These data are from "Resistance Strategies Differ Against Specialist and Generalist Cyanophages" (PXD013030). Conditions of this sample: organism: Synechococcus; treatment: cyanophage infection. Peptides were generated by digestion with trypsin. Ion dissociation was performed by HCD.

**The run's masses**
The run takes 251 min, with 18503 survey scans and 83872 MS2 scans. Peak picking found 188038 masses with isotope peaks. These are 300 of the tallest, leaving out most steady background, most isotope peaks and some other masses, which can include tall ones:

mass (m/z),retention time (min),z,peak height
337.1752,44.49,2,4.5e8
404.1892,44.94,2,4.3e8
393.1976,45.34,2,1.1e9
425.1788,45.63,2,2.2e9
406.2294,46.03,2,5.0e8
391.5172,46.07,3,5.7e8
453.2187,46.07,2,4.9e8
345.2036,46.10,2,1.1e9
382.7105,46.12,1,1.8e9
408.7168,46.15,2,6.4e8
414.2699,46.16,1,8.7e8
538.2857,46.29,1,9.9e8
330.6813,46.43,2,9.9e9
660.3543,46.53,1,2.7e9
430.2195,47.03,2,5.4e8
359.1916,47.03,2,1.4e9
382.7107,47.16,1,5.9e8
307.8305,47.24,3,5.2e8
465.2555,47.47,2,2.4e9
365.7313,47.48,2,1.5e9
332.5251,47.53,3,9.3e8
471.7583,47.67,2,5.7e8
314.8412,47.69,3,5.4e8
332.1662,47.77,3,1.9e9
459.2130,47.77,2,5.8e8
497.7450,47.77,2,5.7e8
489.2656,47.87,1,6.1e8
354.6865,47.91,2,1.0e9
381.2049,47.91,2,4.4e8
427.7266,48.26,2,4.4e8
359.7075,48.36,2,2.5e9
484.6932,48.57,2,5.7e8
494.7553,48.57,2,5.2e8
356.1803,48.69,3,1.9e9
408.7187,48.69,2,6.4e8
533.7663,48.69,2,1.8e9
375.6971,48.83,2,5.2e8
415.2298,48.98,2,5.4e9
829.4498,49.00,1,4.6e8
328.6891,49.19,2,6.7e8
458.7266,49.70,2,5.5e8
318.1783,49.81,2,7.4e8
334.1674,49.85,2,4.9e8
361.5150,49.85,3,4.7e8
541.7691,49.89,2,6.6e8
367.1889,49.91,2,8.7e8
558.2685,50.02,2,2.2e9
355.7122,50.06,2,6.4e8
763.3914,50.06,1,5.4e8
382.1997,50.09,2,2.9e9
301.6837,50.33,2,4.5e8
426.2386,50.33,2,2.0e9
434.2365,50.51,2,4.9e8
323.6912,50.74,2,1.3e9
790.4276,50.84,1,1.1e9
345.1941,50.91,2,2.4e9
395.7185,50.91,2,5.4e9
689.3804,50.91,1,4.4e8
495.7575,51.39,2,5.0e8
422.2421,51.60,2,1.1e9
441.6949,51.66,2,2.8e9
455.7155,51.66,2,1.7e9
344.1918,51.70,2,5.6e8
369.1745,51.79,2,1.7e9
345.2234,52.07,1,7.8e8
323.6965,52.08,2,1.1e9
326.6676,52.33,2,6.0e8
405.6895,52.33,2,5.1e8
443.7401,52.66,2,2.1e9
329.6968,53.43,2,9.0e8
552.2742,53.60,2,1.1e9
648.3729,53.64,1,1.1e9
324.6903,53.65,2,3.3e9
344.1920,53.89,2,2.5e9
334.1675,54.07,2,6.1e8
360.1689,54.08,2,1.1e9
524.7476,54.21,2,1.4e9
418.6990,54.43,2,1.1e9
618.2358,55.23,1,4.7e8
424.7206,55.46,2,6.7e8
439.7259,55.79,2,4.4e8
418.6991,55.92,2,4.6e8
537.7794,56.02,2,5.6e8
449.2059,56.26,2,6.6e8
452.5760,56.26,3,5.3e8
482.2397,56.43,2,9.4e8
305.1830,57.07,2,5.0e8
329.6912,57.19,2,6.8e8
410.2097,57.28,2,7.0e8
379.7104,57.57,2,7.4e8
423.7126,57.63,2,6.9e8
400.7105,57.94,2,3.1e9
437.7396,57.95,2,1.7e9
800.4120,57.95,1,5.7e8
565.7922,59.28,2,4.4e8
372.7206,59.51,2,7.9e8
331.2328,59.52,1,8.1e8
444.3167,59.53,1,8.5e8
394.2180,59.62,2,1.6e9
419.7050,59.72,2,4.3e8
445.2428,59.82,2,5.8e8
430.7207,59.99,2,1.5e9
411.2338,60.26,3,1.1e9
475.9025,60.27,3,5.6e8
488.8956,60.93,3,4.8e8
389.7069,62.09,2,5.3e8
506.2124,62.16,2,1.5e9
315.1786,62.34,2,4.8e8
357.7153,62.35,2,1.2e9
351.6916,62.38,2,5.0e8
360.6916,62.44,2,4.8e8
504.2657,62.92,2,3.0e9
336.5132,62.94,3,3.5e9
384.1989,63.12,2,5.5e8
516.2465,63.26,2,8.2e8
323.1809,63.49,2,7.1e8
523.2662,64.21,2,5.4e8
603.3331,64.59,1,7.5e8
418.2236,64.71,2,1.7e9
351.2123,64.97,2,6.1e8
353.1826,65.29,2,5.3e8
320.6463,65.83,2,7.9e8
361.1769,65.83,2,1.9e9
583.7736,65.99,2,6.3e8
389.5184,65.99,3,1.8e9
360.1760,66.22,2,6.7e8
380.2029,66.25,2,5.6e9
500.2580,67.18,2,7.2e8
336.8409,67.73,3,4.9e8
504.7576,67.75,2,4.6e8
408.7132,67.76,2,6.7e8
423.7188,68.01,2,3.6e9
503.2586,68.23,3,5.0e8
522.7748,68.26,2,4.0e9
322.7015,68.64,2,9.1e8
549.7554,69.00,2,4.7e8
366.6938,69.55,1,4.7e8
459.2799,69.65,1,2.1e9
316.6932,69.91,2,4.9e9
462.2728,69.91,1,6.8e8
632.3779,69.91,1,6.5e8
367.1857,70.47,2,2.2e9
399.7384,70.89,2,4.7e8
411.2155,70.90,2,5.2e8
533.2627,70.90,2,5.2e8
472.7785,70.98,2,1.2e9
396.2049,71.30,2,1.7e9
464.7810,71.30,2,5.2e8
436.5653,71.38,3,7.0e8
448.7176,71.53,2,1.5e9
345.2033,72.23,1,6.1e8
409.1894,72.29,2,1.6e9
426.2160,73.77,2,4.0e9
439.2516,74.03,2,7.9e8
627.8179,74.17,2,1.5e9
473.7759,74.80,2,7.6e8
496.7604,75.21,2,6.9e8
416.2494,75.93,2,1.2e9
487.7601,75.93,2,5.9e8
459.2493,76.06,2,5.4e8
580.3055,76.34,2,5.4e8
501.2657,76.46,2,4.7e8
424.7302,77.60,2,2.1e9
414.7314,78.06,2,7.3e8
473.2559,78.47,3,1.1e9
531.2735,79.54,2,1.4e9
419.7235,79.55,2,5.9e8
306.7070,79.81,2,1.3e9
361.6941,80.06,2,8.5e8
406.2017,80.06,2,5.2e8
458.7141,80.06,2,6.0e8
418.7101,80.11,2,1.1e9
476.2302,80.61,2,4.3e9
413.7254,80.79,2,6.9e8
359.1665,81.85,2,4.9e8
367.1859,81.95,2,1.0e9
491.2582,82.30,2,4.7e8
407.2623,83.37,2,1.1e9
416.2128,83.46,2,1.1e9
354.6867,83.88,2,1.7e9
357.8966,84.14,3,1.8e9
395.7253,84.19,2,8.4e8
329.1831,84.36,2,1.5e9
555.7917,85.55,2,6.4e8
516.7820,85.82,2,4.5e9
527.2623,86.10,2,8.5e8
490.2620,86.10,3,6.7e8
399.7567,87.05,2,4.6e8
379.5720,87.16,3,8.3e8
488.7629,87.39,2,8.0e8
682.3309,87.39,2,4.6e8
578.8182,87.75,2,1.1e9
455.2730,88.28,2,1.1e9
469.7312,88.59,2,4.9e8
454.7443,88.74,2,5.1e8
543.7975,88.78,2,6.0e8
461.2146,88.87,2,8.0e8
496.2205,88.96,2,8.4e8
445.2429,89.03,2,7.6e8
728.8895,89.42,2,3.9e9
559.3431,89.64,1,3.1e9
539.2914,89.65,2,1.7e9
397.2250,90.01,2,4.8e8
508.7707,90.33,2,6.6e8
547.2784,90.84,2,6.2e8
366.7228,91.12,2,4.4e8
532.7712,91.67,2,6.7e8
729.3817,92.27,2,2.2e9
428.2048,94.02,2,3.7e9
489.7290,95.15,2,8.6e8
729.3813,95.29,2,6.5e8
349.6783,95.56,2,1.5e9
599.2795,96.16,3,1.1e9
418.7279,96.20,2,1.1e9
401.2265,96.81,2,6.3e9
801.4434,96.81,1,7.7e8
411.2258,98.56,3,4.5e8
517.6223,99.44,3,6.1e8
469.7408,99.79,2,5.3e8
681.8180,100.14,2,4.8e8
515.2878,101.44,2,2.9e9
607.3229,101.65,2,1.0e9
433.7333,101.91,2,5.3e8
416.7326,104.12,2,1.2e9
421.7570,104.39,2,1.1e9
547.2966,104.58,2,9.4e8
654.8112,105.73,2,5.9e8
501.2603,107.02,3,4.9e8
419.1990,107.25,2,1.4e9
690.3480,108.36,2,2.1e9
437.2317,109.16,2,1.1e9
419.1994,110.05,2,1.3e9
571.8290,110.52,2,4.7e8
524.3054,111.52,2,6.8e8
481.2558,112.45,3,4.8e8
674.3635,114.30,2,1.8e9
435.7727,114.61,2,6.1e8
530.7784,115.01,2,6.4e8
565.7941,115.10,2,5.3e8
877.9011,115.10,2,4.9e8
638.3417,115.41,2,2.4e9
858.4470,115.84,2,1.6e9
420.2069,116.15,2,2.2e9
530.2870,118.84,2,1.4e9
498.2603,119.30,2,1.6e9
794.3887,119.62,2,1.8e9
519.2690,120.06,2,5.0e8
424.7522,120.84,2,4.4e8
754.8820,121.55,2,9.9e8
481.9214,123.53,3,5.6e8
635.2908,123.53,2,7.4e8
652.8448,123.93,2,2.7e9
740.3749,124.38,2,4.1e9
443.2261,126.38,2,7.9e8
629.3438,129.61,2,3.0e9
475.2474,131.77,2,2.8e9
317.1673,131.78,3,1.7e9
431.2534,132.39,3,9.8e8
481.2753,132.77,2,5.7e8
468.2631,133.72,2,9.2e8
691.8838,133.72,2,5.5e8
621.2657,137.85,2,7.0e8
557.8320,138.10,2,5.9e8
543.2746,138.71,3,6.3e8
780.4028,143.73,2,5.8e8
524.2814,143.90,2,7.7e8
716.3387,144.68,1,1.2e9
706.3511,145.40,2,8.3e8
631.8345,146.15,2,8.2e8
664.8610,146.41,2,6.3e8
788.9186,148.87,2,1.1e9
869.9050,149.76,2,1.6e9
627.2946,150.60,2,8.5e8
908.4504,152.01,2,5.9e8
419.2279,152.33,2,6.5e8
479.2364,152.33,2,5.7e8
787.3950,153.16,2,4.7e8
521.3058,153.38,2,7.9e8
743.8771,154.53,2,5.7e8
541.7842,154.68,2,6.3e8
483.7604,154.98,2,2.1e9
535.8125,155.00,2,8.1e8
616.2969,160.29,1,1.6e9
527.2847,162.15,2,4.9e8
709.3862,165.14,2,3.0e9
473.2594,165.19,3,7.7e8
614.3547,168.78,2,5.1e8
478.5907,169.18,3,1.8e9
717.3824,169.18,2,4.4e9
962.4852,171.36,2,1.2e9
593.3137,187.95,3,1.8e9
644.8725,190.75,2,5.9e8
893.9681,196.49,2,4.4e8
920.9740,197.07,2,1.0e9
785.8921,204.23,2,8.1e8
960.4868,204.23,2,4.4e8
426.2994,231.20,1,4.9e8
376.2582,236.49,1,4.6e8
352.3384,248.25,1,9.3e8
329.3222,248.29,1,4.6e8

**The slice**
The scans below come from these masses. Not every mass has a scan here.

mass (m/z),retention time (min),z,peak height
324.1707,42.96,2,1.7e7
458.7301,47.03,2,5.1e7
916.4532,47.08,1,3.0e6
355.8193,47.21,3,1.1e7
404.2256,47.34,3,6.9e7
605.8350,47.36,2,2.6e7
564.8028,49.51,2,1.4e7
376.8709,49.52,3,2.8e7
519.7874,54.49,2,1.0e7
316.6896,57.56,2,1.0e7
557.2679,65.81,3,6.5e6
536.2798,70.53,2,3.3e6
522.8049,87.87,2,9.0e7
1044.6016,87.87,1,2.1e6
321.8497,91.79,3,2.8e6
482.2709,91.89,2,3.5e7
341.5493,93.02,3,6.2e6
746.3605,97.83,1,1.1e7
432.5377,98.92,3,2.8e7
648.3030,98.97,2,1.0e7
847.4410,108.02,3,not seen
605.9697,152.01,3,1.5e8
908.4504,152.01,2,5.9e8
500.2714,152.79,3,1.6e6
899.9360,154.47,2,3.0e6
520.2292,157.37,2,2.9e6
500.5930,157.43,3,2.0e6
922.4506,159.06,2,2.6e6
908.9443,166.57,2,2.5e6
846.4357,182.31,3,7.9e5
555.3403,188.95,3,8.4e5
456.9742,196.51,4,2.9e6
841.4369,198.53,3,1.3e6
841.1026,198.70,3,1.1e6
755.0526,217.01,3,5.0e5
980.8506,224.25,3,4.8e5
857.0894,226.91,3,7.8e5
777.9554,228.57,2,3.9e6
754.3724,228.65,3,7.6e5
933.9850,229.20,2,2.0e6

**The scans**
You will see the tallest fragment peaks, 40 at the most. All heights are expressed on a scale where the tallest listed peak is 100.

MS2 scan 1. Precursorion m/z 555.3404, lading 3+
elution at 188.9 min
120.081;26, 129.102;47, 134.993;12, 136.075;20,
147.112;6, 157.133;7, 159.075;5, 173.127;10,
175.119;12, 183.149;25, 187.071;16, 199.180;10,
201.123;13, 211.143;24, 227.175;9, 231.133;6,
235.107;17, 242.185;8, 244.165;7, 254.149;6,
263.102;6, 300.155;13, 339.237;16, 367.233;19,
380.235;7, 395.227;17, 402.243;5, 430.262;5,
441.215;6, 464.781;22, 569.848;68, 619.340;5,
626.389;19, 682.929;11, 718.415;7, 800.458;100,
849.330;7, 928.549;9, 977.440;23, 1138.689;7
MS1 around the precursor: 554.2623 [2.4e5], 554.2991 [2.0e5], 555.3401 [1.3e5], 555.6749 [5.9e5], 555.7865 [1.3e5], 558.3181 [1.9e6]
Best candidate: EGILLPLKPSTLLNR 0.99
Matched peaks: 159.075 is a(2), 175.119 is y(1), 183.149 is int(LP-CO), 187.071 is b(2), 199.180 is int(IL-CO), 211.143 is int(LP), 227.175 is int(IL), 242.185 is int(LK), 300.155 is b(3), 339.237 is int(PLK), 395.227 is b(4)-H2O, 402.243 is y(3), 464.781 is y(8) 2+, 569.848 is y(10) 2+, 626.389 is y(11) 2+, 682.929 is y(12) 2+, 800.458 is y(7), 928.549 is y(8), 1138.689 is y(10)

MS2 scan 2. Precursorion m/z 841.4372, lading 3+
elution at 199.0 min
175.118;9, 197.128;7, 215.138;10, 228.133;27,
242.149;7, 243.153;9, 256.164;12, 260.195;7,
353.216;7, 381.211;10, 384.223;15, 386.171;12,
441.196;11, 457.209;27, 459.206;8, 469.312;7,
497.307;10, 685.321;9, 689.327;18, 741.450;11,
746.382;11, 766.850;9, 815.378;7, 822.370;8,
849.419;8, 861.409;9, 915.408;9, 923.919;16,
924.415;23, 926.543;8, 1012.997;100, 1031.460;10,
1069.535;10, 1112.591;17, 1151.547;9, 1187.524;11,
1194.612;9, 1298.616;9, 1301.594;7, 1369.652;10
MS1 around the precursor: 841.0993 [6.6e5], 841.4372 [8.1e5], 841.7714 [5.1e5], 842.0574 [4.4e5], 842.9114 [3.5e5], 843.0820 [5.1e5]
Best candidate: GVVQIPMVGGTIAFGYNKPGC(+57.02)DLK via the M+1 peak 0.90
Matched peaks: 197.128 is int(TI-H2O), 215.138 is int(TI), 228.133 is int(VQ), 242.149 is int(QI), 256.164 is b(3), 260.195 is y(2), 384.223 is b(4), 469.312 is a(5), 497.307 is b(5), 689.327 is y(6), 849.419 is y(16) 2+, 1012.997 is y(19) 2+, 1069.535 is y(20) 2+, 1151.547 is y(10), 1298.616 is y(11), 1369.652 is y(12)

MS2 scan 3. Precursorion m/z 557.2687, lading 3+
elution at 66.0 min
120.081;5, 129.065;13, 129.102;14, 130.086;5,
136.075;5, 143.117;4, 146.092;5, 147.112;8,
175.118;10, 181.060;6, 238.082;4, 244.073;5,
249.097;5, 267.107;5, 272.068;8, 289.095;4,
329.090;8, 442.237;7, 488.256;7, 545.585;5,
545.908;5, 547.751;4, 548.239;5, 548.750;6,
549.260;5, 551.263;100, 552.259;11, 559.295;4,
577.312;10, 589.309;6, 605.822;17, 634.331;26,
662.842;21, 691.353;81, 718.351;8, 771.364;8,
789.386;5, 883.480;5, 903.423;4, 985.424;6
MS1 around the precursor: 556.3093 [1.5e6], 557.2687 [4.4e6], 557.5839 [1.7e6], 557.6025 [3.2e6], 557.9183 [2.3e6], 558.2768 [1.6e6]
Best candidate: QC(+57.02)GGGGGGRPNLAQAGGR 0.99
Matched peaks: 129.065 is int(AG), 175.118 is y(1), 272.068 is b(2)-NH3, 289.095 is b(2), 329.090 is b(3)-NH3, 442.237 is y(9) 2+, 488.256 is y(5), 551.263 is p-H2O 3+, 559.295 is y(6), 577.312 is y(12) 2+, 605.822 is y(13) 2+, 634.331 is y(14) 2+, 662.842 is y(15) 2+, 691.353 is y(16) 2+, 771.364 is y(17) 2+, 883.480 is y(9)

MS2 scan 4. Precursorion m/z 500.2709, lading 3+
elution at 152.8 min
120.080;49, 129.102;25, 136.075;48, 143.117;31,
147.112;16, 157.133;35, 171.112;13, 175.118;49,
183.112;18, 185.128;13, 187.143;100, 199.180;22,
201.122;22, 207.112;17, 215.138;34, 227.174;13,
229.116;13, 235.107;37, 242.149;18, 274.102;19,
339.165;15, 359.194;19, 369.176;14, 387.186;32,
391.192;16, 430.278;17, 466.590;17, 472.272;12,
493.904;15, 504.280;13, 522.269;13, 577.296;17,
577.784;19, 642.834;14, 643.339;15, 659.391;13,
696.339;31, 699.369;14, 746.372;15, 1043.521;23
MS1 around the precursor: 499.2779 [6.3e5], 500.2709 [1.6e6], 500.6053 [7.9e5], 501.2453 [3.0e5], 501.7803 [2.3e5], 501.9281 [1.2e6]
Best candidate: TLIQSFISSTHHK 0.99
Matched peaks: 120.080 is imm. F, 129.102 is y(1)-H2O, 147.112 is y(1), 187.143 is a(2), 215.138 is b(2), 466.590 is y(12) 3+, 577.784 is y(10)-NH3 2+, 642.834 is y(11) 2+, 643.339 is y(11) 2+ isotope, 696.339 is y(6), 1043.521 is y(9)

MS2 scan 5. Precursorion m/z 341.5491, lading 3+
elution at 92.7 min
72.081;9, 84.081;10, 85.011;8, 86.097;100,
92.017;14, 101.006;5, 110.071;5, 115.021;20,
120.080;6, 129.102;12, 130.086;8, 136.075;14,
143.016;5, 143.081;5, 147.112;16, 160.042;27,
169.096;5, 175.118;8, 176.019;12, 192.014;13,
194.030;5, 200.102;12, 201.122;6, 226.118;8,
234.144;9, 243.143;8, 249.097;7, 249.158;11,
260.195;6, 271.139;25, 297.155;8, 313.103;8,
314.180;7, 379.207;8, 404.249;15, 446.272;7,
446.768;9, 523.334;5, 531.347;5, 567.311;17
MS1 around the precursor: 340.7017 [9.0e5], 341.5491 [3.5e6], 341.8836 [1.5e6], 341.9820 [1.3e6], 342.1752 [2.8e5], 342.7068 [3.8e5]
Best candidate: unidentified

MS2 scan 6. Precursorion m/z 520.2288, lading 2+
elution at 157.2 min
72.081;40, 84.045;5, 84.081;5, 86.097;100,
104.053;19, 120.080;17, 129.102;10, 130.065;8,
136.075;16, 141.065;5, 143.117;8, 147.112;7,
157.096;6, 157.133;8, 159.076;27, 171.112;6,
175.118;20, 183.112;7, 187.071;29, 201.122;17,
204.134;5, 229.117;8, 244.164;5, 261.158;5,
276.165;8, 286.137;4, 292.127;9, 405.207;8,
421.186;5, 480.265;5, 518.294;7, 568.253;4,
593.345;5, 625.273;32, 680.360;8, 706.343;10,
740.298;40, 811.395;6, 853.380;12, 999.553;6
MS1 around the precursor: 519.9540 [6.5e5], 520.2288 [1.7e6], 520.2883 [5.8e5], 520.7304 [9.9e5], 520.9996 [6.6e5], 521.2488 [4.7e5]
Best candidate: DALDGFMDR 0.99
Matched peaks: 86.097 is imm. L/I, 104.053 is imm. M, 120.080 is imm. F, 159.076 is a(2), 175.118 is y(1), 187.071 is b(2), 201.122 is int(LD-CO), 229.117 is int(LD), 286.137 is int(LDG), 421.186 is y(3), 568.253 is y(4), 625.273 is y(5), 740.298 is y(6), 853.380 is y(7)

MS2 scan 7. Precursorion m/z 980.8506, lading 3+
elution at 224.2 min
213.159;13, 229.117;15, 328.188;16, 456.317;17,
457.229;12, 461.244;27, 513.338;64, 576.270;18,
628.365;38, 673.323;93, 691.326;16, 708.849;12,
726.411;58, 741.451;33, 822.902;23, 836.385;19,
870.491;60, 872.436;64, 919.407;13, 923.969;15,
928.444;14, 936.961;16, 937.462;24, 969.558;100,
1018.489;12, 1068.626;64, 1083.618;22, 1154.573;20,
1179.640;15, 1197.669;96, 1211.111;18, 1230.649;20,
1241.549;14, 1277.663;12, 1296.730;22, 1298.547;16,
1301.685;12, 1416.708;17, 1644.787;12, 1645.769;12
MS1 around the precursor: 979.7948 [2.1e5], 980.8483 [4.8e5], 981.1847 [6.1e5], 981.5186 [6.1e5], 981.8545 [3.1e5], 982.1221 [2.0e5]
Best candidate: VLDELRPFLM(+15.99)ADGGNVEVVELDGPIVK 0.99
Matched peaks: 213.159 is b(2), 229.117 is int(LD), 328.188 is b(3), 456.317 is y(4), 457.229 is b(4), 513.338 is y(5), 628.365 is y(6), 726.411 is b(6), 741.451 is y(7), 822.902 is b(15) 2+, 870.491 is y(8), 872.436 is b(16) 2+, 928.444 is b(17)-NH3 2+, 936.961 is b(17) 2+, 937.462 is b(17) 2+ isotope, 969.558 is y(9), 1068.626 is y(10), 1083.618 is b(9), 1197.669 is y(11), 1230.649 is b(10), 1296.730 is y(12), 1301.685 is b(11), 1416.708 is b(12), 1644.787 is b(15)

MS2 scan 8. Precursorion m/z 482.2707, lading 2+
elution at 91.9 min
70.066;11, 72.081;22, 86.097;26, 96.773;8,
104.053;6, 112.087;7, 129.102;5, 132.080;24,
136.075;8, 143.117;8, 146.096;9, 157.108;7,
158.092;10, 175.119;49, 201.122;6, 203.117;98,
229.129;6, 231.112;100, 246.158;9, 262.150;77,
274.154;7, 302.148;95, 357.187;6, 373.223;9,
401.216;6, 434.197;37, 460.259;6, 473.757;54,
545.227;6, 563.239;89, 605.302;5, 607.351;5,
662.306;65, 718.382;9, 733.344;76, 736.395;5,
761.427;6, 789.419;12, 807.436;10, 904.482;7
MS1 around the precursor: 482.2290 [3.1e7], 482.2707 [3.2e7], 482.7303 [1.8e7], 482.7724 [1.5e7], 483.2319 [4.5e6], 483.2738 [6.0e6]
Best candidate: RAEFTLAR 0.99
Matched peaks: 86.097 is imm. L/I, 112.087 is imm. R-NH3, 157.108 is y(1)-H2O, 158.092 is y(1)-NH3, 175.119 is y(1), 229.129 is y(2)-NH3, 246.158 is y(2), 357.187 is b(3), 473.757 is p-NH3 2+, 605.302 is b(5), 607.351 is y(5), 718.382 is b(6), 736.395 is y(6), 761.427 is a(7), 789.419 is b(7), 807.436 is y(7)

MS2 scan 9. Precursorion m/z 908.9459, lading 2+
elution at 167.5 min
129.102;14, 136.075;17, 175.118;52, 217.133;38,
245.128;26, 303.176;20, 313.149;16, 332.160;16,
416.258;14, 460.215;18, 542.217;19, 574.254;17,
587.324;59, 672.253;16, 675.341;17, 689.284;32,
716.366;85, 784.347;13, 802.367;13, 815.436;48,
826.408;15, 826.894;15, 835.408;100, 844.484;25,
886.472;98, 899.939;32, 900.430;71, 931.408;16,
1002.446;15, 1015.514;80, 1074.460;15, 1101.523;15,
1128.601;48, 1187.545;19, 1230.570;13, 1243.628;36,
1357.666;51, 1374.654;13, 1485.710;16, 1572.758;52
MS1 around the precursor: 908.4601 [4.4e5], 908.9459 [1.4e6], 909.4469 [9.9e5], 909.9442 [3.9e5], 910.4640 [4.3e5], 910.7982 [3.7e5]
Best candidate: FPSQNDLEAVQ(+0.98)GNIQR 0.90; or FPSQNDLEAVQGN(+0.98)IQR 0.10
Matched peaks, taking the likeliest candidate: 175.118 is y(1), 217.133 is a(2), 245.128 is b(2), 303.176 is y(2), 313.149 is int(PSQ), 332.160 is b(3), 416.258 is y(3), 460.215 is b(4), 542.217 is int(PSQND), 574.254 is b(5), 587.324 is y(5), 672.253 is b(6)-NH3, 689.284 is b(6), 716.366 is y(6), 802.367 is b(7), 815.436 is y(7), 826.408 is y(15)-H2O 2+, 826.894 is y(15)-NH3 2+, 835.408 is y(15) 2+, 886.472 is y(8), 899.939 is p-H2O 2+, 900.430 is p-NH3 2+, 931.408 is b(8), 1002.446 is b(9), 1015.514 is y(9), 1101.523 is b(10), 1128.601 is y(10), 1230.570 is b(11), 1243.628 is y(11), 1357.666 is y(12), 1485.710 is y(13), 1572.758 is y(14)

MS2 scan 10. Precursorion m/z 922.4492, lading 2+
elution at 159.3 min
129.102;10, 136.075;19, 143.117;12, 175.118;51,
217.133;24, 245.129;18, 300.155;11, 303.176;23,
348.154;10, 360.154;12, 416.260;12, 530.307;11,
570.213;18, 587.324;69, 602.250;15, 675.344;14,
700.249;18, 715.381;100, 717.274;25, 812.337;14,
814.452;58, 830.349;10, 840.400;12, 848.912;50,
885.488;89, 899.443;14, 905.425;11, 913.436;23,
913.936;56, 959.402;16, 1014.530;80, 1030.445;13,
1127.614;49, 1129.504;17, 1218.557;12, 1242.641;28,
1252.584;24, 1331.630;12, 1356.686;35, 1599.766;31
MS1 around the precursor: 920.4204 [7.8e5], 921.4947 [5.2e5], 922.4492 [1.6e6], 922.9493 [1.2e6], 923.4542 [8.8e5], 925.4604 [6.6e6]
Against scan 9, the neutral mass is about 27.01 Da heavier. The peaks in common include scan 9's b(2), y(1), y(2), y(3) and y(5). Moved by the same mass, divided by the ion's charge: scan 9's y(14) to 1599.766, y(15) 2+ to 848.912.
Best candidate: FPS(+27.99)QNDLEAVQGNIQR 0.90
Matched peaks: 175.118 is y(1), 217.133 is a(2), 245.129 is b(2), 300.155 is int(EAV), 303.176 is y(2), 360.154 is b(3), 416.260 is y(3), 530.307 is y(4), 570.213 is int(PS(+27.99)QND), 587.324 is y(5), 602.250 is b(5), 700.249 is b(6)-NH3, 715.381 is y(6), 814.452 is y(7), 840.400 is y(15)-NH3 2+, 848.912 is y(15) 2+, 885.488 is y(8), 913.436 is p-H2O 2+, 913.936 is p-NH3 2+, 959.402 is b(8), 1014.530 is y(9), 1030.445 is b(9), 1127.614 is y(10), 1129.504 is b(10), 1242.641 is y(11), 1356.686 is y(12), 1599.766 is y(14)

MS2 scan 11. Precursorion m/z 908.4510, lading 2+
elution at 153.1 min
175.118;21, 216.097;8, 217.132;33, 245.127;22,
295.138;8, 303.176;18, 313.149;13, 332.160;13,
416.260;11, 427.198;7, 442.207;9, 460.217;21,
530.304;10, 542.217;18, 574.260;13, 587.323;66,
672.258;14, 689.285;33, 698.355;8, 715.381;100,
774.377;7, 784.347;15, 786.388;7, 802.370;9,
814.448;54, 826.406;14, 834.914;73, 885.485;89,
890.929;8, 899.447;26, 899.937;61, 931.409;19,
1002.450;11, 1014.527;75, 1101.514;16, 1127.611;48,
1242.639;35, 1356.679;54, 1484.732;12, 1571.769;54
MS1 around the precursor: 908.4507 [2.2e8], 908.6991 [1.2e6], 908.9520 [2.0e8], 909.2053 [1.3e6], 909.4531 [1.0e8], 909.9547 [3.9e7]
Relative to scan 9, this peptide measures about 0.99 Da lighter. The peaks in common include scan 9's b(7), b(8), b(9), b(10), y(1), y(2), y(3) and y(5). Moved by the same mass: scan 9's y(6) to 715.381, y(7) to 814.448, y(8) to 885.485, y(9) to 1014.527, y(10) to 1127.611.
Best candidate: FPSQNDLEAVQGNIQR 0.99
Matched peaks: 175.118 is y(1), 216.097 is int(SQ), 217.132 is a(2), 245.127 is b(2), 295.138 is int(PSQ-H2O), 303.176 is y(2), 313.149 is int(PSQ), 332.160 is b(3), 416.260 is y(3), 442.207 is b(4)-H2O, 460.217 is b(4), 530.304 is y(4), 542.217 is int(PSQND), 574.260 is b(5), 587.323 is y(5), 672.258 is b(6)-NH3, 689.285 is b(6), 698.355 is y(6)-NH3, 715.381 is y(6), 774.377 is a(7), 786.388 is y(14) 2+, 802.370 is b(7), 814.448 is y(7), 826.406 is y(15)-NH3 2+, 834.914 is y(15) 2+, 885.485 is y(8), 899.447 is p-H2O 2+, 899.937 is p-NH3 2+, 931.409 is b(8), 1002.450 is b(9), 1014.527 is y(9), 1101.514 is b(10), 1127.611 is y(10), 1242.639 is y(11), 1356.679 is y(12), 1484.732 is y(13), 1571.769 is y(14)

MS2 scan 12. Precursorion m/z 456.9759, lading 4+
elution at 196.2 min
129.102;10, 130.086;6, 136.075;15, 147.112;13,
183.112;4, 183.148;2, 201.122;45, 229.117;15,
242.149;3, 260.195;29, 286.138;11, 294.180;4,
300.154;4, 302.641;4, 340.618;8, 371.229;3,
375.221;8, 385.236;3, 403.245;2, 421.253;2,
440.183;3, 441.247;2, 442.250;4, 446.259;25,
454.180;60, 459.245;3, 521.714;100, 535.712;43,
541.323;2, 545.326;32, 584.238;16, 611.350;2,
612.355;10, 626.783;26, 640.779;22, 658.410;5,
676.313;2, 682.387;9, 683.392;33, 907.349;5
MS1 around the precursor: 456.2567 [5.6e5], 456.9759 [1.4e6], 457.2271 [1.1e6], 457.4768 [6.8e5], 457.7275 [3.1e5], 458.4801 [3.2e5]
Best candidate: no reliable match

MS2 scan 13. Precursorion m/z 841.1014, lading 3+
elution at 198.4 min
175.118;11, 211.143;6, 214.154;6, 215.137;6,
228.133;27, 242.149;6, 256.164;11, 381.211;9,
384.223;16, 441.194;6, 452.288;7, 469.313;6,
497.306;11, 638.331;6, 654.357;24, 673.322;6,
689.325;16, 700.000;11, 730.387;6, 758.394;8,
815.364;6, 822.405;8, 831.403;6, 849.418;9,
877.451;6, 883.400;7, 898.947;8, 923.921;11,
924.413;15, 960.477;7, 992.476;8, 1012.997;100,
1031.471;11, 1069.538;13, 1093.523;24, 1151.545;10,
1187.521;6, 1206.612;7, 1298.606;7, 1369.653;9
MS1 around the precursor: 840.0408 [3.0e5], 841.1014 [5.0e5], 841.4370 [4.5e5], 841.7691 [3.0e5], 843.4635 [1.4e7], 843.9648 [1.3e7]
Best candidate: GVVQIPMVGGTIAFGYNKPGC(+57.02)DLK 0.90
Matched peaks: 211.143 is int(IP), 214.154 is int(QI-CO), 215.137 is int(TI), 228.133 is int(VQ), 242.149 is int(QI), 256.164 is b(3), 384.223 is b(4), 469.313 is a(5), 497.306 is b(5), 689.325 is y(6), 849.418 is y(16) 2+, 898.947 is y(17) 2+, 1012.997 is y(19) 2+, 1069.538 is y(20) 2+, 1151.545 is y(10), 1298.606 is y(11), 1369.653 is y(12)

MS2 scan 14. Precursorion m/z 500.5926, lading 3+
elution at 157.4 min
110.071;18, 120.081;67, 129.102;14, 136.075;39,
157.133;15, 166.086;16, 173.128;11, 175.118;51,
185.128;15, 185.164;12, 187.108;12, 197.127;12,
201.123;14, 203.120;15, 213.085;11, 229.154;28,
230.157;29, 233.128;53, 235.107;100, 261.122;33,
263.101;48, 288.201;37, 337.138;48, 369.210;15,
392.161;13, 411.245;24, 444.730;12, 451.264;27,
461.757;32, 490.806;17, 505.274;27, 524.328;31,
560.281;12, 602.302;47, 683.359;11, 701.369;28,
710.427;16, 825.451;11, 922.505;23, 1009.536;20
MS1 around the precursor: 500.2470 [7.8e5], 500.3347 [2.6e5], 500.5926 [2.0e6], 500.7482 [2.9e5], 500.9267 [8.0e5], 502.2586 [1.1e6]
Best candidate: PYMVSPDSVLHVR 0.99
Matched peaks: 110.071 is imm. H, 136.075 is imm. Y, 175.118 is y(1), 233.128 is a(2), 261.122 is b(2), 392.161 is b(3), 411.245 is y(3), 461.757 is y(8) 2+, 505.274 is y(9) 2+, 524.328 is y(4), 710.427 is y(6), 825.451 is y(7), 922.505 is y(8), 1009.536 is y(9)

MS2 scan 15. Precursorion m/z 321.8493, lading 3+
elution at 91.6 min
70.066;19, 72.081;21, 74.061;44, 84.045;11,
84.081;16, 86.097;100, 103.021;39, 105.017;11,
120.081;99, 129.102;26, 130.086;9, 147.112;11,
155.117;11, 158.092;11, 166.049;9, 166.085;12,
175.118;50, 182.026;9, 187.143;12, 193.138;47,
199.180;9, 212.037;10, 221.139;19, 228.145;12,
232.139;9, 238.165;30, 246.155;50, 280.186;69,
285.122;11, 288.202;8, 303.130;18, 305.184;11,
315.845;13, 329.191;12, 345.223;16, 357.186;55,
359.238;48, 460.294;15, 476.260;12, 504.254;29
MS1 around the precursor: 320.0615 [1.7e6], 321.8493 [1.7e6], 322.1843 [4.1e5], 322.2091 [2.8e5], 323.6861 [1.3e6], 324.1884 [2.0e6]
Same neutral mass as scan 8, in a different charge state and at about the same time. Recurring here: that scan's b(3), y(1) and y(2).
Best candidate: RAEFTLAR 0.99
Matched peaks: 74.061 is imm. T, 84.045 is imm. E-H2O, 86.097 is imm. L/I, 120.081 is imm. F, 158.092 is y(1)-NH3, 175.118 is y(1), 228.145 is b(2), 246.155 is y(2), 315.845 is p-H2O 3+, 329.191 is a(3), 357.186 is b(3), 359.238 is y(3), 476.260 is a(4), 504.254 is b(4)

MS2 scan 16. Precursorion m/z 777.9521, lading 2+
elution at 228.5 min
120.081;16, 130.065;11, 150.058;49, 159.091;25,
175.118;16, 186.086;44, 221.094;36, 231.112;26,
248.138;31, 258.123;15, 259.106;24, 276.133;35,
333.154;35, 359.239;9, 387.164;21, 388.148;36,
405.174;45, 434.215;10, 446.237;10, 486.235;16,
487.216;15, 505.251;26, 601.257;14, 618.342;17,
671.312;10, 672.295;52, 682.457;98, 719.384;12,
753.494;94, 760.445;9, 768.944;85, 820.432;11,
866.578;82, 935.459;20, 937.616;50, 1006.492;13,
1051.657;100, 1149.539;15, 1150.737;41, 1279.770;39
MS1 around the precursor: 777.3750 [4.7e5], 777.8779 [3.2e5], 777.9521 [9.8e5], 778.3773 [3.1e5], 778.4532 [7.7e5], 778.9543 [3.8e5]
Best candidate: QFEVNALAPLLLAR 0.99
Matched peaks: 120.081 is imm. F, 175.118 is y(1), 186.086 is int(NA), 248.138 is a(2), 258.123 is b(2)-H2O, 259.106 is b(2)-NH3, 276.133 is b(2), 359.239 is y(3), 387.164 is b(3)-H2O, 388.148 is b(3)-NH3, 405.174 is b(3), 486.235 is b(4)-H2O, 487.216 is b(4)-NH3, 601.257 is b(5)-NH3, 671.312 is b(6)-H2O, 672.295 is b(6)-NH3, 682.457 is y(6), 753.494 is y(7), 768.944 is p-H2O 2+, 866.578 is y(8), 937.616 is y(9), 1051.657 is y(10), 1279.770 is y(12)

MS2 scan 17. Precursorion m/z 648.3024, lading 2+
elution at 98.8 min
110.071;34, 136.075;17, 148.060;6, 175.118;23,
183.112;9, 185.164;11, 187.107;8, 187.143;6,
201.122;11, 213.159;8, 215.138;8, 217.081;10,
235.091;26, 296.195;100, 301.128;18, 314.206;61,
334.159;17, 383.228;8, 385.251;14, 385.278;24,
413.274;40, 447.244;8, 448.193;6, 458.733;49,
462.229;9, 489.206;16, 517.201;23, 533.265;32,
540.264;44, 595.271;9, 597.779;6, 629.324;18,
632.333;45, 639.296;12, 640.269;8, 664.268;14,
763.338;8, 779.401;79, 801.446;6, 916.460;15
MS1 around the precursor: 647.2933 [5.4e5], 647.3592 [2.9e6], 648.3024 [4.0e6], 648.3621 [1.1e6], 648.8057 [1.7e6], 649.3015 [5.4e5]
Best candidate: TDYHFVAASER 0.99
Matched peaks: 110.071 is imm. H, 136.075 is imm. Y, 175.118 is y(1), 217.081 is b(2), 301.128 is int(YH), 448.193 is int(YHF), 458.733 is y(8) 2+, 462.229 is y(4), 489.206 is a(4), 517.201 is b(4), 533.265 is y(5), 540.264 is y(9) 2+, 597.779 is y(10) 2+, 632.333 is y(6), 639.296 is p-H2O 2+, 664.268 is b(5), 763.338 is b(6), 779.401 is y(7), 916.460 is y(8)

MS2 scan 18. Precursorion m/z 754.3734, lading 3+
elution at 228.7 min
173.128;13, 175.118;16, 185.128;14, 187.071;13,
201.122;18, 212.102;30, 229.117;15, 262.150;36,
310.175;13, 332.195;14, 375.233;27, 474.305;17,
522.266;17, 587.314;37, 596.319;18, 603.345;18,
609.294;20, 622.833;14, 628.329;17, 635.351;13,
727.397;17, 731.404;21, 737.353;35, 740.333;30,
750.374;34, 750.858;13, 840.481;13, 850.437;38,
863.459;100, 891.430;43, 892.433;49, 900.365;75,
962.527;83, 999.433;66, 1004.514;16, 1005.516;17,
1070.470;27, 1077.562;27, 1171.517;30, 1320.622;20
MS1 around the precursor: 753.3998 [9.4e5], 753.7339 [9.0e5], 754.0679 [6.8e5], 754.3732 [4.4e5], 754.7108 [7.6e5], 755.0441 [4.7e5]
Best candidate: N(+0.98)GVHIIDLVQTAVC(+57.02)MNNAYK 0.90
Matched peaks: 201.122 is int(ID-CO), 229.117 is int(ID), 310.175 is y(2), 522.266 is b(5), 587.314 is b(11)-H2O 2+, 596.319 is b(11) 2+, 609.294 is y(5), 622.833 is b(12)-H2O 2+, 635.351 is b(6), 740.333 is y(6), 750.374 is b(7), 863.459 is b(8), 900.365 is y(7), 962.527 is b(9), 999.433 is y(8), 1070.470 is y(9), 1171.517 is y(10)

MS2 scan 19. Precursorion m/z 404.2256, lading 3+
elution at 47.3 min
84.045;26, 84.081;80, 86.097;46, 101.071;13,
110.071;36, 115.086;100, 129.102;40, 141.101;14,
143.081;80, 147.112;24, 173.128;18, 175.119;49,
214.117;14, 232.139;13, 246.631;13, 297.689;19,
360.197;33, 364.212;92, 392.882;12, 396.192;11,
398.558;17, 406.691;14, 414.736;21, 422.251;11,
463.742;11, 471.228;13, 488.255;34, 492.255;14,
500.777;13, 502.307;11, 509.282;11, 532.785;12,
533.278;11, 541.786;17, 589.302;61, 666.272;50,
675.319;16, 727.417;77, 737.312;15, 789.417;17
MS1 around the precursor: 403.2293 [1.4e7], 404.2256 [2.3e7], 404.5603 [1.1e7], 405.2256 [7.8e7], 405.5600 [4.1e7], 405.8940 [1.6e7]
Best candidate: KVGHSLTQQGR 0.99
Matched peaks: 84.045 is imm. Q-NH3, 84.081 is imm. K-NH3, 86.097 is imm. L/I, 101.071 is imm. Q, 110.071 is imm. H, 175.119 is y(1), 232.139 is y(2), 246.631 is b(5)-NH3 2+, 360.197 is y(3), 422.251 is b(4), 463.742 is y(8) 2+, 471.228 is y(4)-NH3, 488.255 is y(4), 492.255 is y(9) 2+, 509.282 is b(5), 532.785 is y(10)-H2O 2+, 533.278 is y(10)-NH3 2+, 541.786 is y(10) 2+, 589.302 is y(5), 789.417 is y(7)

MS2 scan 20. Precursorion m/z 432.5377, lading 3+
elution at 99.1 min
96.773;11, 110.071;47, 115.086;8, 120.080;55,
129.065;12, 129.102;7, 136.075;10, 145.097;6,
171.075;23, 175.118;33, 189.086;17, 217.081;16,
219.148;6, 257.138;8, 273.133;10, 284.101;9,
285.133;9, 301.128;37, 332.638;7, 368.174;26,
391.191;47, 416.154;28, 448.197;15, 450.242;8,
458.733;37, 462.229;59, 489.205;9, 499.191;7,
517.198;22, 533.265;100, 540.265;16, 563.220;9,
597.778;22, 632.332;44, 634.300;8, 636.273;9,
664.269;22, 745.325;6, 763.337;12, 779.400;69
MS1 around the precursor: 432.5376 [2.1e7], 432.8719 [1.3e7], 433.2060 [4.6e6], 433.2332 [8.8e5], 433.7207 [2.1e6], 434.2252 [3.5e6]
The same neutral mass as scan 17, in a different charge state and at about the same time. The peaks in common include scan 17's y(1), y(4), y(5), y(6), y(7), y(8) 2+, y(9) 2+ and y(10) 2+.
Best candidate: TDYHFVAASER 0.99
Matched peaks: 110.071 is imm. H, 120.080 is imm. F, 136.075 is imm. Y, 175.118 is y(1), 189.086 is a(2), 217.081 is b(2), 257.138 is int(HF-CO), 273.133 is int(YH-CO), 285.133 is int(HF), 301.128 is int(YH), 332.638 is b(5) 2+, 391.191 is y(3), 416.154 is int(DYH), 448.197 is int(YHF), 458.733 is y(8) 2+, 462.229 is y(4), 489.205 is a(4), 499.191 is b(4)-H2O, 517.198 is b(4), 533.265 is y(5), 540.265 is y(9) 2+, 563.220 is int(DYHF), 597.778 is y(10) 2+, 632.332 is y(6), 636.273 is a(5), 664.269 is b(5), 745.325 is b(6)-H2O, 763.337 is b(6), 779.400 is y(7)

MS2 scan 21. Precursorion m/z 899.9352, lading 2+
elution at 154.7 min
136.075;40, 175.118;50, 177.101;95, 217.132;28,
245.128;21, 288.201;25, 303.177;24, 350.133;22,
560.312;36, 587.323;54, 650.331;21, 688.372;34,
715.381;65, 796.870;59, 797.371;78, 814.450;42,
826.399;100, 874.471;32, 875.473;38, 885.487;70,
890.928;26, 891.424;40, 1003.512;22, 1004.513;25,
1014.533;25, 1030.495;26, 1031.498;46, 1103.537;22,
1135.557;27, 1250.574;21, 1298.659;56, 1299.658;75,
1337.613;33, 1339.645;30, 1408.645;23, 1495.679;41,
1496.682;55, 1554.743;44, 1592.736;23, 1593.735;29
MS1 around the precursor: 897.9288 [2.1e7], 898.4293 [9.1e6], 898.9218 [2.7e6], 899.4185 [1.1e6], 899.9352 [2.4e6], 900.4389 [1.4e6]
Against scan 11, the neutral mass is about 17.03 Da lighter. Shared peaks include that scan's b(2), y(1), y(2), y(5), y(6), y(7), y(8) and y(9). Shifted by that mass, divided by the ion's charge: scan 11's y(12) to 1339.645, y(14) to 1554.743, y(15) 2+ to 826.399.
Best candidate: FPSQN(-17.03)DLEAVQGNIQR 0.70; or anything else 0.30
Matched peaks: 175.118 is y(1), 217.132 is a(2), 245.128 is b(2), 303.177 is y(2), 587.323 is y(5), 715.381 is y(6), 814.450 is y(7), 826.399 is y(15) 2+, 885.487 is y(8), 890.928 is p-H2O 2+, 891.424 is p-NH3 2+, 1014.533 is y(9), 1339.645 is y(12), 1554.743 is y(14)

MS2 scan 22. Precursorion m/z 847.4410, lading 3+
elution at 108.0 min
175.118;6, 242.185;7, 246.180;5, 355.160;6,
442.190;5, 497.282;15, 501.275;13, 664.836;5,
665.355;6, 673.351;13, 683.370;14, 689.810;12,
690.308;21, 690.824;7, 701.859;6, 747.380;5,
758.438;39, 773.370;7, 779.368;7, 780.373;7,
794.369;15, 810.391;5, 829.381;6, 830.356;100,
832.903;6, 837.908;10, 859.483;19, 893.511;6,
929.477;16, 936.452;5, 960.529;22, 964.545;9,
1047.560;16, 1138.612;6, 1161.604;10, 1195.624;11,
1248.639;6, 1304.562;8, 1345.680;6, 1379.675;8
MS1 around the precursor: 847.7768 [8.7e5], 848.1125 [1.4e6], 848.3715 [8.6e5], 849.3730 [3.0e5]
Best candidate: LKSPEQPLASSGPSNSTTPNTTVVK 0.99
Matched peaks: 242.185 is b(2), 246.180 is y(2), 355.160 is int(PEQ), 442.190 is int(SPEQ), 664.836 is y(13)-NH3 2+, 665.355 is b(6)-H2O, 673.351 is y(13) 2+, 683.370 is b(6), 701.859 is y(14) 2+, 747.380 is b(15) 2+, 758.438 is y(7), 780.373 is y(16)-NH3 2+, 832.903 is b(17)-NH3 2+, 859.483 is y(8), 893.511 is b(8), 929.477 is y(19) 2+, 960.529 is y(9), 964.545 is b(9), 1047.560 is y(10), 1138.612 is b(11), 1161.604 is y(11), 1195.624 is b(12), 1248.639 is y(12), 1345.680 is y(13)

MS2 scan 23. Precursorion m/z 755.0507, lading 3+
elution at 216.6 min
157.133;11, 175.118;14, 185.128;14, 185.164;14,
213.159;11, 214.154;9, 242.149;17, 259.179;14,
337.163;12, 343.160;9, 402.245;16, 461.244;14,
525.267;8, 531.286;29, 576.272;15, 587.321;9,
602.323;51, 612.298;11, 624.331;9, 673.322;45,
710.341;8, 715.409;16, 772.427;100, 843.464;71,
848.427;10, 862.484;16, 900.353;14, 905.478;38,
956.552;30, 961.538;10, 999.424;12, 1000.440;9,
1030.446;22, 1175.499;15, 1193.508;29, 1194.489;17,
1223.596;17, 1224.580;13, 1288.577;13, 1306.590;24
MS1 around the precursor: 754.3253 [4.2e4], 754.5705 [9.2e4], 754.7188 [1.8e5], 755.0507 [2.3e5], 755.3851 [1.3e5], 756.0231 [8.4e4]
Best candidate: NGVHIIDLVQTAVC(+57.02)MNNAYK via the M+3 peak 0.50; or anything else 0.50
Matched peaks: 587.321 is b(11)-NH3 2+, 862.484 is b(8), 900.353 is y(7), 961.538 is b(9), 999.424 is y(8)

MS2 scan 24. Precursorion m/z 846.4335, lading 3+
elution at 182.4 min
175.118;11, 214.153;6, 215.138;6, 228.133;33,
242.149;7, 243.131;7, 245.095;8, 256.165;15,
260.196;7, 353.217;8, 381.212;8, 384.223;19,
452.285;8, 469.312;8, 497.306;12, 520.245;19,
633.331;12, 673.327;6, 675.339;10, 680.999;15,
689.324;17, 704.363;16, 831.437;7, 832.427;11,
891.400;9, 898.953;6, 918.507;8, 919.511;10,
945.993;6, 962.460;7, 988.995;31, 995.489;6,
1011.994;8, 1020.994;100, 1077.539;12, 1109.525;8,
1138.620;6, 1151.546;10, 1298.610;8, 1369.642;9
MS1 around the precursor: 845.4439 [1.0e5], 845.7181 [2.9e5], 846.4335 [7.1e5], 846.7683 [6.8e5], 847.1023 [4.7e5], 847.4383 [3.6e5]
Against scan 13, this peptide measures about 16.00 Da heavier. Recurring here: scan 13's b(3), b(4), b(5), y(6), y(10), y(11), y(12) and y(17) 2+. Moved by the same mass, divided by the ion's charge: scan 13's y(19) 2+ to 1020.994, y(20) 2+ to 1077.539.
Best candidate: GVVQIPM(+15.99)VGGTIAFGYNKPGC(+57.02)DLK 0.90
Matched peaks: 214.153 is int(QI-CO), 215.138 is int(TI), 228.133 is int(VQ), 242.149 is int(QI), 245.095 is int(PM(+15.99)), 256.165 is b(3), 260.196 is y(2), 384.223 is b(4), 469.312 is a(5), 497.306 is b(5), 689.324 is y(6), 898.953 is y(17) 2+, 988.995 is y(19)-CH4SO 2+, 1011.994 is y(19)-H2O 2+, 1020.994 is y(19) 2+, 1077.539 is y(20) 2+, 1151.546 is y(10), 1298.610 is y(11), 1369.642 is y(12)

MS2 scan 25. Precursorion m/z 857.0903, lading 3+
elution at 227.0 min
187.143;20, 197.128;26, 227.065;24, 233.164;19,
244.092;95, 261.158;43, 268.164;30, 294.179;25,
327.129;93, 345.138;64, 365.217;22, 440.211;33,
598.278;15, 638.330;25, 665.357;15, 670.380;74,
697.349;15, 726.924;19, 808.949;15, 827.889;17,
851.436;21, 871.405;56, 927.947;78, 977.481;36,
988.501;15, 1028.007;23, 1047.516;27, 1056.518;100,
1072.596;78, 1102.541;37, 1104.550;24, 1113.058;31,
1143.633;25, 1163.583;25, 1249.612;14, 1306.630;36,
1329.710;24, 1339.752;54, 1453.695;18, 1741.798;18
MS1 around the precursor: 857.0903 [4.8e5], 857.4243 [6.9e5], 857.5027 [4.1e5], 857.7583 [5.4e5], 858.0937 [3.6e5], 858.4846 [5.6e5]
Best candidate: DQTLGTVLSNSFGFGGHNVC(+57.02)LAFK 0.99
Matched peaks: 227.065 is b(2)-NH3, 244.092 is b(2), 294.179 is y(2), 327.129 is b(3)-H2O, 345.138 is b(3), 365.217 is y(3), 440.211 is b(4)-H2O, 598.278 is b(6)-H2O, 638.330 is y(5), 697.349 is b(7)-H2O, 827.889 is y(15) 2+, 851.436 is y(7), 871.405 is y(16) 2+, 927.947 is y(17) 2+, 977.481 is y(18) 2+, 988.501 is y(8), 1028.007 is y(19) 2+, 1047.516 is y(20)-H2O 2+, 1056.518 is y(20) 2+, 1102.541 is y(10), 1104.550 is y(21)-NH3 2+, 1113.058 is y(21) 2+, 1163.583 is y(22) 2+, 1249.612 is y(11), 1306.630 is y(12), 1453.695 is y(13), 1741.798 is y(16)

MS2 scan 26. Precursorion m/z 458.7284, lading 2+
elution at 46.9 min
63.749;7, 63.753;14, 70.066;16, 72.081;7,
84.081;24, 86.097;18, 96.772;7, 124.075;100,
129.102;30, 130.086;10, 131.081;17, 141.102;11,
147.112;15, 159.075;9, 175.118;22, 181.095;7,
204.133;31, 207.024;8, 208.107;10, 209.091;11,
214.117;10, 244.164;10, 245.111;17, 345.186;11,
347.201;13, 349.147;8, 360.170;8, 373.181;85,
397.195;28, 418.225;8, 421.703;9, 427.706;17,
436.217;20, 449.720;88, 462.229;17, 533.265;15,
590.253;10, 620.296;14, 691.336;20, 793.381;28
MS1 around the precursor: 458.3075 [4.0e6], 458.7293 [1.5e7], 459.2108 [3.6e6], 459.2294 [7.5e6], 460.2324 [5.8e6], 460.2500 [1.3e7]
Best candidate: QPASADTAR 0.99
Matched peaks: 70.066 is imm. P, 175.118 is y(1), 208.107 is b(2)-H2O, 209.091 is b(2)-NH3, 347.201 is y(3), 449.720 is p-H2O 2+, 462.229 is y(4), 533.265 is y(5), 620.296 is y(6), 691.336 is y(7)

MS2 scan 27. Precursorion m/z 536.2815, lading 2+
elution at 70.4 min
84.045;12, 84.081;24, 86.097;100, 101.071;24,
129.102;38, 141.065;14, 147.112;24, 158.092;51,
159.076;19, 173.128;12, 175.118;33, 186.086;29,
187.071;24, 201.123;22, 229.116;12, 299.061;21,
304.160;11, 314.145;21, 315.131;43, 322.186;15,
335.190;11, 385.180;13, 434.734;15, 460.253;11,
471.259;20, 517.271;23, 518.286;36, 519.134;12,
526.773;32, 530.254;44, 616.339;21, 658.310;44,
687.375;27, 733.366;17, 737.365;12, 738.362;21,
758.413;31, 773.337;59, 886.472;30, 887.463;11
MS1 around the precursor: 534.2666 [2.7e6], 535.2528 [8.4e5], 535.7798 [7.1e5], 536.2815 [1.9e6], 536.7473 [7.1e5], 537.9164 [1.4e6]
Best candidate: (+57.02)-GAQAAVAEAAR 0.65; or anything else 0.35
Matched peaks: 84.045 is imm. E-H2O, 101.071 is imm. Q, 158.092 is a(2), 175.118 is y(1), 186.086 is b(2), 314.145 is b(3), 335.190 is y(7)-H2O 2+, 385.180 is b(4), 434.734 is y(9)-H2O 2+, 517.271 is y(5), 616.339 is y(6), 687.375 is y(7), 758.413 is y(8), 886.472 is y(9)

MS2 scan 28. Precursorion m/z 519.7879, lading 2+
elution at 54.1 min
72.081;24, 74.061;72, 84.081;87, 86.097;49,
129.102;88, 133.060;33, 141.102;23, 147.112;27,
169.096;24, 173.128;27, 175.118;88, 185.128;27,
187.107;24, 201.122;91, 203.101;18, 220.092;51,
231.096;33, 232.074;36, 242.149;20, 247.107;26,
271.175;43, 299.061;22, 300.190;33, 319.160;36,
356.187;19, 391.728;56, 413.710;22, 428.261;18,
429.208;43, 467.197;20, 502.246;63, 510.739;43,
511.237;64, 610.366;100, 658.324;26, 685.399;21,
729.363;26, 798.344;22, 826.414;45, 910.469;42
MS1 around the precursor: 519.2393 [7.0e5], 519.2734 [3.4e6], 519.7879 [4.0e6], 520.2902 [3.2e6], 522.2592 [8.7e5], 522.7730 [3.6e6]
Best candidate: KGQDPIQPR 0.90
Matched peaks: 84.081 is imm. K-NH3, 86.097 is imm. L/I, 169.096 is b(2)-NH3, 175.118 is y(1), 429.208 is b(4), 610.366 is y(5), 910.469 is y(8)

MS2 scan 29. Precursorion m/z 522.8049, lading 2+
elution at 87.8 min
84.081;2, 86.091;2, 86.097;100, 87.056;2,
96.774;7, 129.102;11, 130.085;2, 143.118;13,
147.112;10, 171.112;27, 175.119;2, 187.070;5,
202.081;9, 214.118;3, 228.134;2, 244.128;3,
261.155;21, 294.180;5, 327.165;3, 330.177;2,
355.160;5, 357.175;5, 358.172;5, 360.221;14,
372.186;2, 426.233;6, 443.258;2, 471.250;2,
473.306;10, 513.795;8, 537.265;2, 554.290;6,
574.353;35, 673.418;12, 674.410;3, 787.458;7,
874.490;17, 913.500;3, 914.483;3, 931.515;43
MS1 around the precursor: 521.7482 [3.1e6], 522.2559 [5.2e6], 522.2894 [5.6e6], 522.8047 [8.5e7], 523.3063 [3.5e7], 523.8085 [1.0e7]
Best candidate: IGSNVTIVNK 0.99
Matched peaks: 84.081 is imm. K-NH3, 86.097 is imm. L/I, 87.056 is imm. N, 129.102 is y(1)-H2O, 130.085 is y(1)-NH3, 143.118 is a(2), 147.112 is y(1), 171.112 is b(2), 202.081 is int(SN), 214.118 is int(NV), 244.128 is y(2)-NH3, 261.155 is y(2), 355.160 is b(4)-NH3, 358.172 is int(GSNV), 360.221 is y(3), 372.186 is b(4), 443.258 is a(5), 471.250 is b(5), 473.306 is y(4), 513.795 is p-H2O 2+, 554.290 is b(6)-H2O, 574.353 is y(5), 673.418 is y(6), 787.458 is y(7), 874.490 is y(8), 913.500 is y(9)-H2O, 914.483 is y(9)-NH3, 931.515 is y(9)

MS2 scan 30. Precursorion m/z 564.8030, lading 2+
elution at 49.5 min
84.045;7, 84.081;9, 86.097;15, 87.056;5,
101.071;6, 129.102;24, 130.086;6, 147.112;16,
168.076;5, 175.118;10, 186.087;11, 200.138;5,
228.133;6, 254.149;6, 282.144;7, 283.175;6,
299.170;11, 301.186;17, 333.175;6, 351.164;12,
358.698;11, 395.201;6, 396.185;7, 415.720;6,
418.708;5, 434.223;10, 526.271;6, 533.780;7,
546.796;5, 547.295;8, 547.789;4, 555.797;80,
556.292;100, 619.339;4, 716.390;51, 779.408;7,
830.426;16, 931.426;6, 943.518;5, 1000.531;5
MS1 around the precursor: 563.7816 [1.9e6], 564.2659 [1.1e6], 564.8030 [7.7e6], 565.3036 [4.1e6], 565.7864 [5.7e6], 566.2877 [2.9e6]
Best candidate: QGLNPK(+57.02)TGEK 0.90
Matched peaks: 84.045 is imm. E-H2O, 84.081 is imm. K-NH3, 86.097 is imm. L/I, 87.056 is imm. N, 101.071 is a(1), 129.102 is y(1)-H2O, 130.086 is y(1)-NH3, 147.112 is y(1), 168.076 is b(2)-H2O, 186.087 is b(2), 200.138 is int(LN-CO), 228.133 is int(LN), 282.144 is b(3)-NH3, 283.175 is int(PK(+57.02)), 299.170 is b(3), 333.175 is y(3), 358.698 is y(6) 2+, 395.201 is b(4)-H2O, 396.185 is b(4)-NH3, 415.720 is y(7) 2+, 434.223 is y(4), 555.797 is p-H2O 2+, 556.292 is p-NH3 2+, 619.339 is y(5), 716.390 is y(6), 779.408 is b(7)-NH3, 830.426 is y(7), 943.518 is y(8), 1000.531 is y(9)

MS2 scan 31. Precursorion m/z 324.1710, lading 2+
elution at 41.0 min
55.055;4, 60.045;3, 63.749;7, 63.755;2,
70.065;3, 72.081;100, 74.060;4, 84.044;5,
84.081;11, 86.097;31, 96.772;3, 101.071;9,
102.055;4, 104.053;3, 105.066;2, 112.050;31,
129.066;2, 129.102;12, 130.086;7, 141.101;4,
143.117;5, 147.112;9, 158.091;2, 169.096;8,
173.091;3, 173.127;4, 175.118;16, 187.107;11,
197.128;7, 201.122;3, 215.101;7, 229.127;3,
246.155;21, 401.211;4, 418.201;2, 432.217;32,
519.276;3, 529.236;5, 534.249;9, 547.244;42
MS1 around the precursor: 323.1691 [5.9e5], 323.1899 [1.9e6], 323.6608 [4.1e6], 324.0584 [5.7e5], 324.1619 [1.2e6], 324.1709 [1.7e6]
Best candidate: unidentified

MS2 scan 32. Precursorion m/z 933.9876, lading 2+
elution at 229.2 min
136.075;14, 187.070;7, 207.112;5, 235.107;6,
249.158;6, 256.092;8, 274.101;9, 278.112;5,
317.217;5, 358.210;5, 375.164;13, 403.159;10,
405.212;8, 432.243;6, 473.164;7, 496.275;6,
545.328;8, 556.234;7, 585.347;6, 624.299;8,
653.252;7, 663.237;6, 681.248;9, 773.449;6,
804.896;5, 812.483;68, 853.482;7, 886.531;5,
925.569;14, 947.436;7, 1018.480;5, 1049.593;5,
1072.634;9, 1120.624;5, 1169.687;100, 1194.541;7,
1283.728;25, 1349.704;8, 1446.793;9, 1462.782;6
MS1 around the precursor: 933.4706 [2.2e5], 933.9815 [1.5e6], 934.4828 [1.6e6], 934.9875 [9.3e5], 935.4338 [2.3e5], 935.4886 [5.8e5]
Best candidate: GESFYNPFLPAVIDGLK 0.99
Matched peaks: 136.075 is imm. Y, 187.070 is b(2), 207.112 is int(SF-CO), 235.107 is int(SF), 256.092 is b(3)-H2O, 274.101 is b(3), 278.112 is int(YN), 317.217 is y(3), 358.210 is int(PFL), 375.164 is int(YNP), 403.159 is b(4)-H2O, 432.243 is y(4), 496.275 is int(PAVID), 545.328 is y(5), 585.347 is y(11) 2+, 681.248 is b(6)-NH3, 812.483 is y(8), 925.569 is y(9), 1072.634 is y(10), 1169.687 is y(11), 1283.728 is y(12), 1446.793 is y(13)

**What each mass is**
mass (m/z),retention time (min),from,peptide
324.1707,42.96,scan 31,no label
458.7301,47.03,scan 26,QPASADTAR
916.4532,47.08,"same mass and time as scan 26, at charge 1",QPASADTAR
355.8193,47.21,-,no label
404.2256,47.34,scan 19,KVGHSLTQQGR
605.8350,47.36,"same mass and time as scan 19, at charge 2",KVGHSLTQQGR
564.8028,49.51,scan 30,QGLNPK(+57.02)TGEK
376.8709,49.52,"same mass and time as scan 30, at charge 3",QGLNPK(+57.02)TGEK
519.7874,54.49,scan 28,KGQDPIQPR
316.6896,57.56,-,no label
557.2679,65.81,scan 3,QC(+57.02)GGGGGGRPNLAQAGGR
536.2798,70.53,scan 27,(+57.02)-GAQAAVAEAAR (uncertain)
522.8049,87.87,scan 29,IGSNVTIVNK
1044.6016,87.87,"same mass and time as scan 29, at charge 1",IGSNVTIVNK
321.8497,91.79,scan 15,RAEFTLAR
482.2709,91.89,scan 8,RAEFTLAR
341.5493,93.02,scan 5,no label
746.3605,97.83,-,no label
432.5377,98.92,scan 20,TDYHFVAASER
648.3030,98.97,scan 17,TDYHFVAASER
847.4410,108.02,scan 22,LKSPEQPLASSGPSNSTTPNTTVVK
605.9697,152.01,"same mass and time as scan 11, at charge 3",FPSQNDLEAVQGNIQR
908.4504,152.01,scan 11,FPSQNDLEAVQGNIQR
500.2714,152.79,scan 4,TLIQSFISSTHHK
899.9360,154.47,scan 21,FPSQN(-17.03)DLEAVQGNIQR (uncertain)
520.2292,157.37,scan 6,DALDGFMDR
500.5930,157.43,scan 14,PYMVSPDSVLHVR
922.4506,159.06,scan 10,FPS(+27.99)QNDLEAVQGNIQR
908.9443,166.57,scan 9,FPSQNDLEAVQ(+0.98)GNIQR (site uncertain)
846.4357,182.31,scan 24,GVVQIPM(+15.99)VGGTIAFGYNKPGC(+57.02)DLK
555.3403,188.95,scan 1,EGILLPLKPSTLLNR
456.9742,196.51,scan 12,no label
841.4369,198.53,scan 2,GVVQIPMVGGTIAFGYNKPGC(+57.02)DLK via the M+1 peak
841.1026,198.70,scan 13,GVVQIPMVGGTIAFGYNKPGC(+57.02)DLK
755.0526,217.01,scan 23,NGVHIIDLVQTAVC(+57.02)MNNAYK via the M+3 peak (uncertain)
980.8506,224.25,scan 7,VLDELRPFLM(+15.99)ADGGNVEVVELDGPIVK
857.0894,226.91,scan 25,DQTLGTVLSNSFGFGGHNVC(+57.02)LAFK
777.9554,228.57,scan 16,QFEVNALAPLLLAR
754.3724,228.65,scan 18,N(+0.98)GVHIIDLVQTAVC(+57.02)MNNAYK
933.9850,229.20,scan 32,GESFYNPFLPAVIDGLK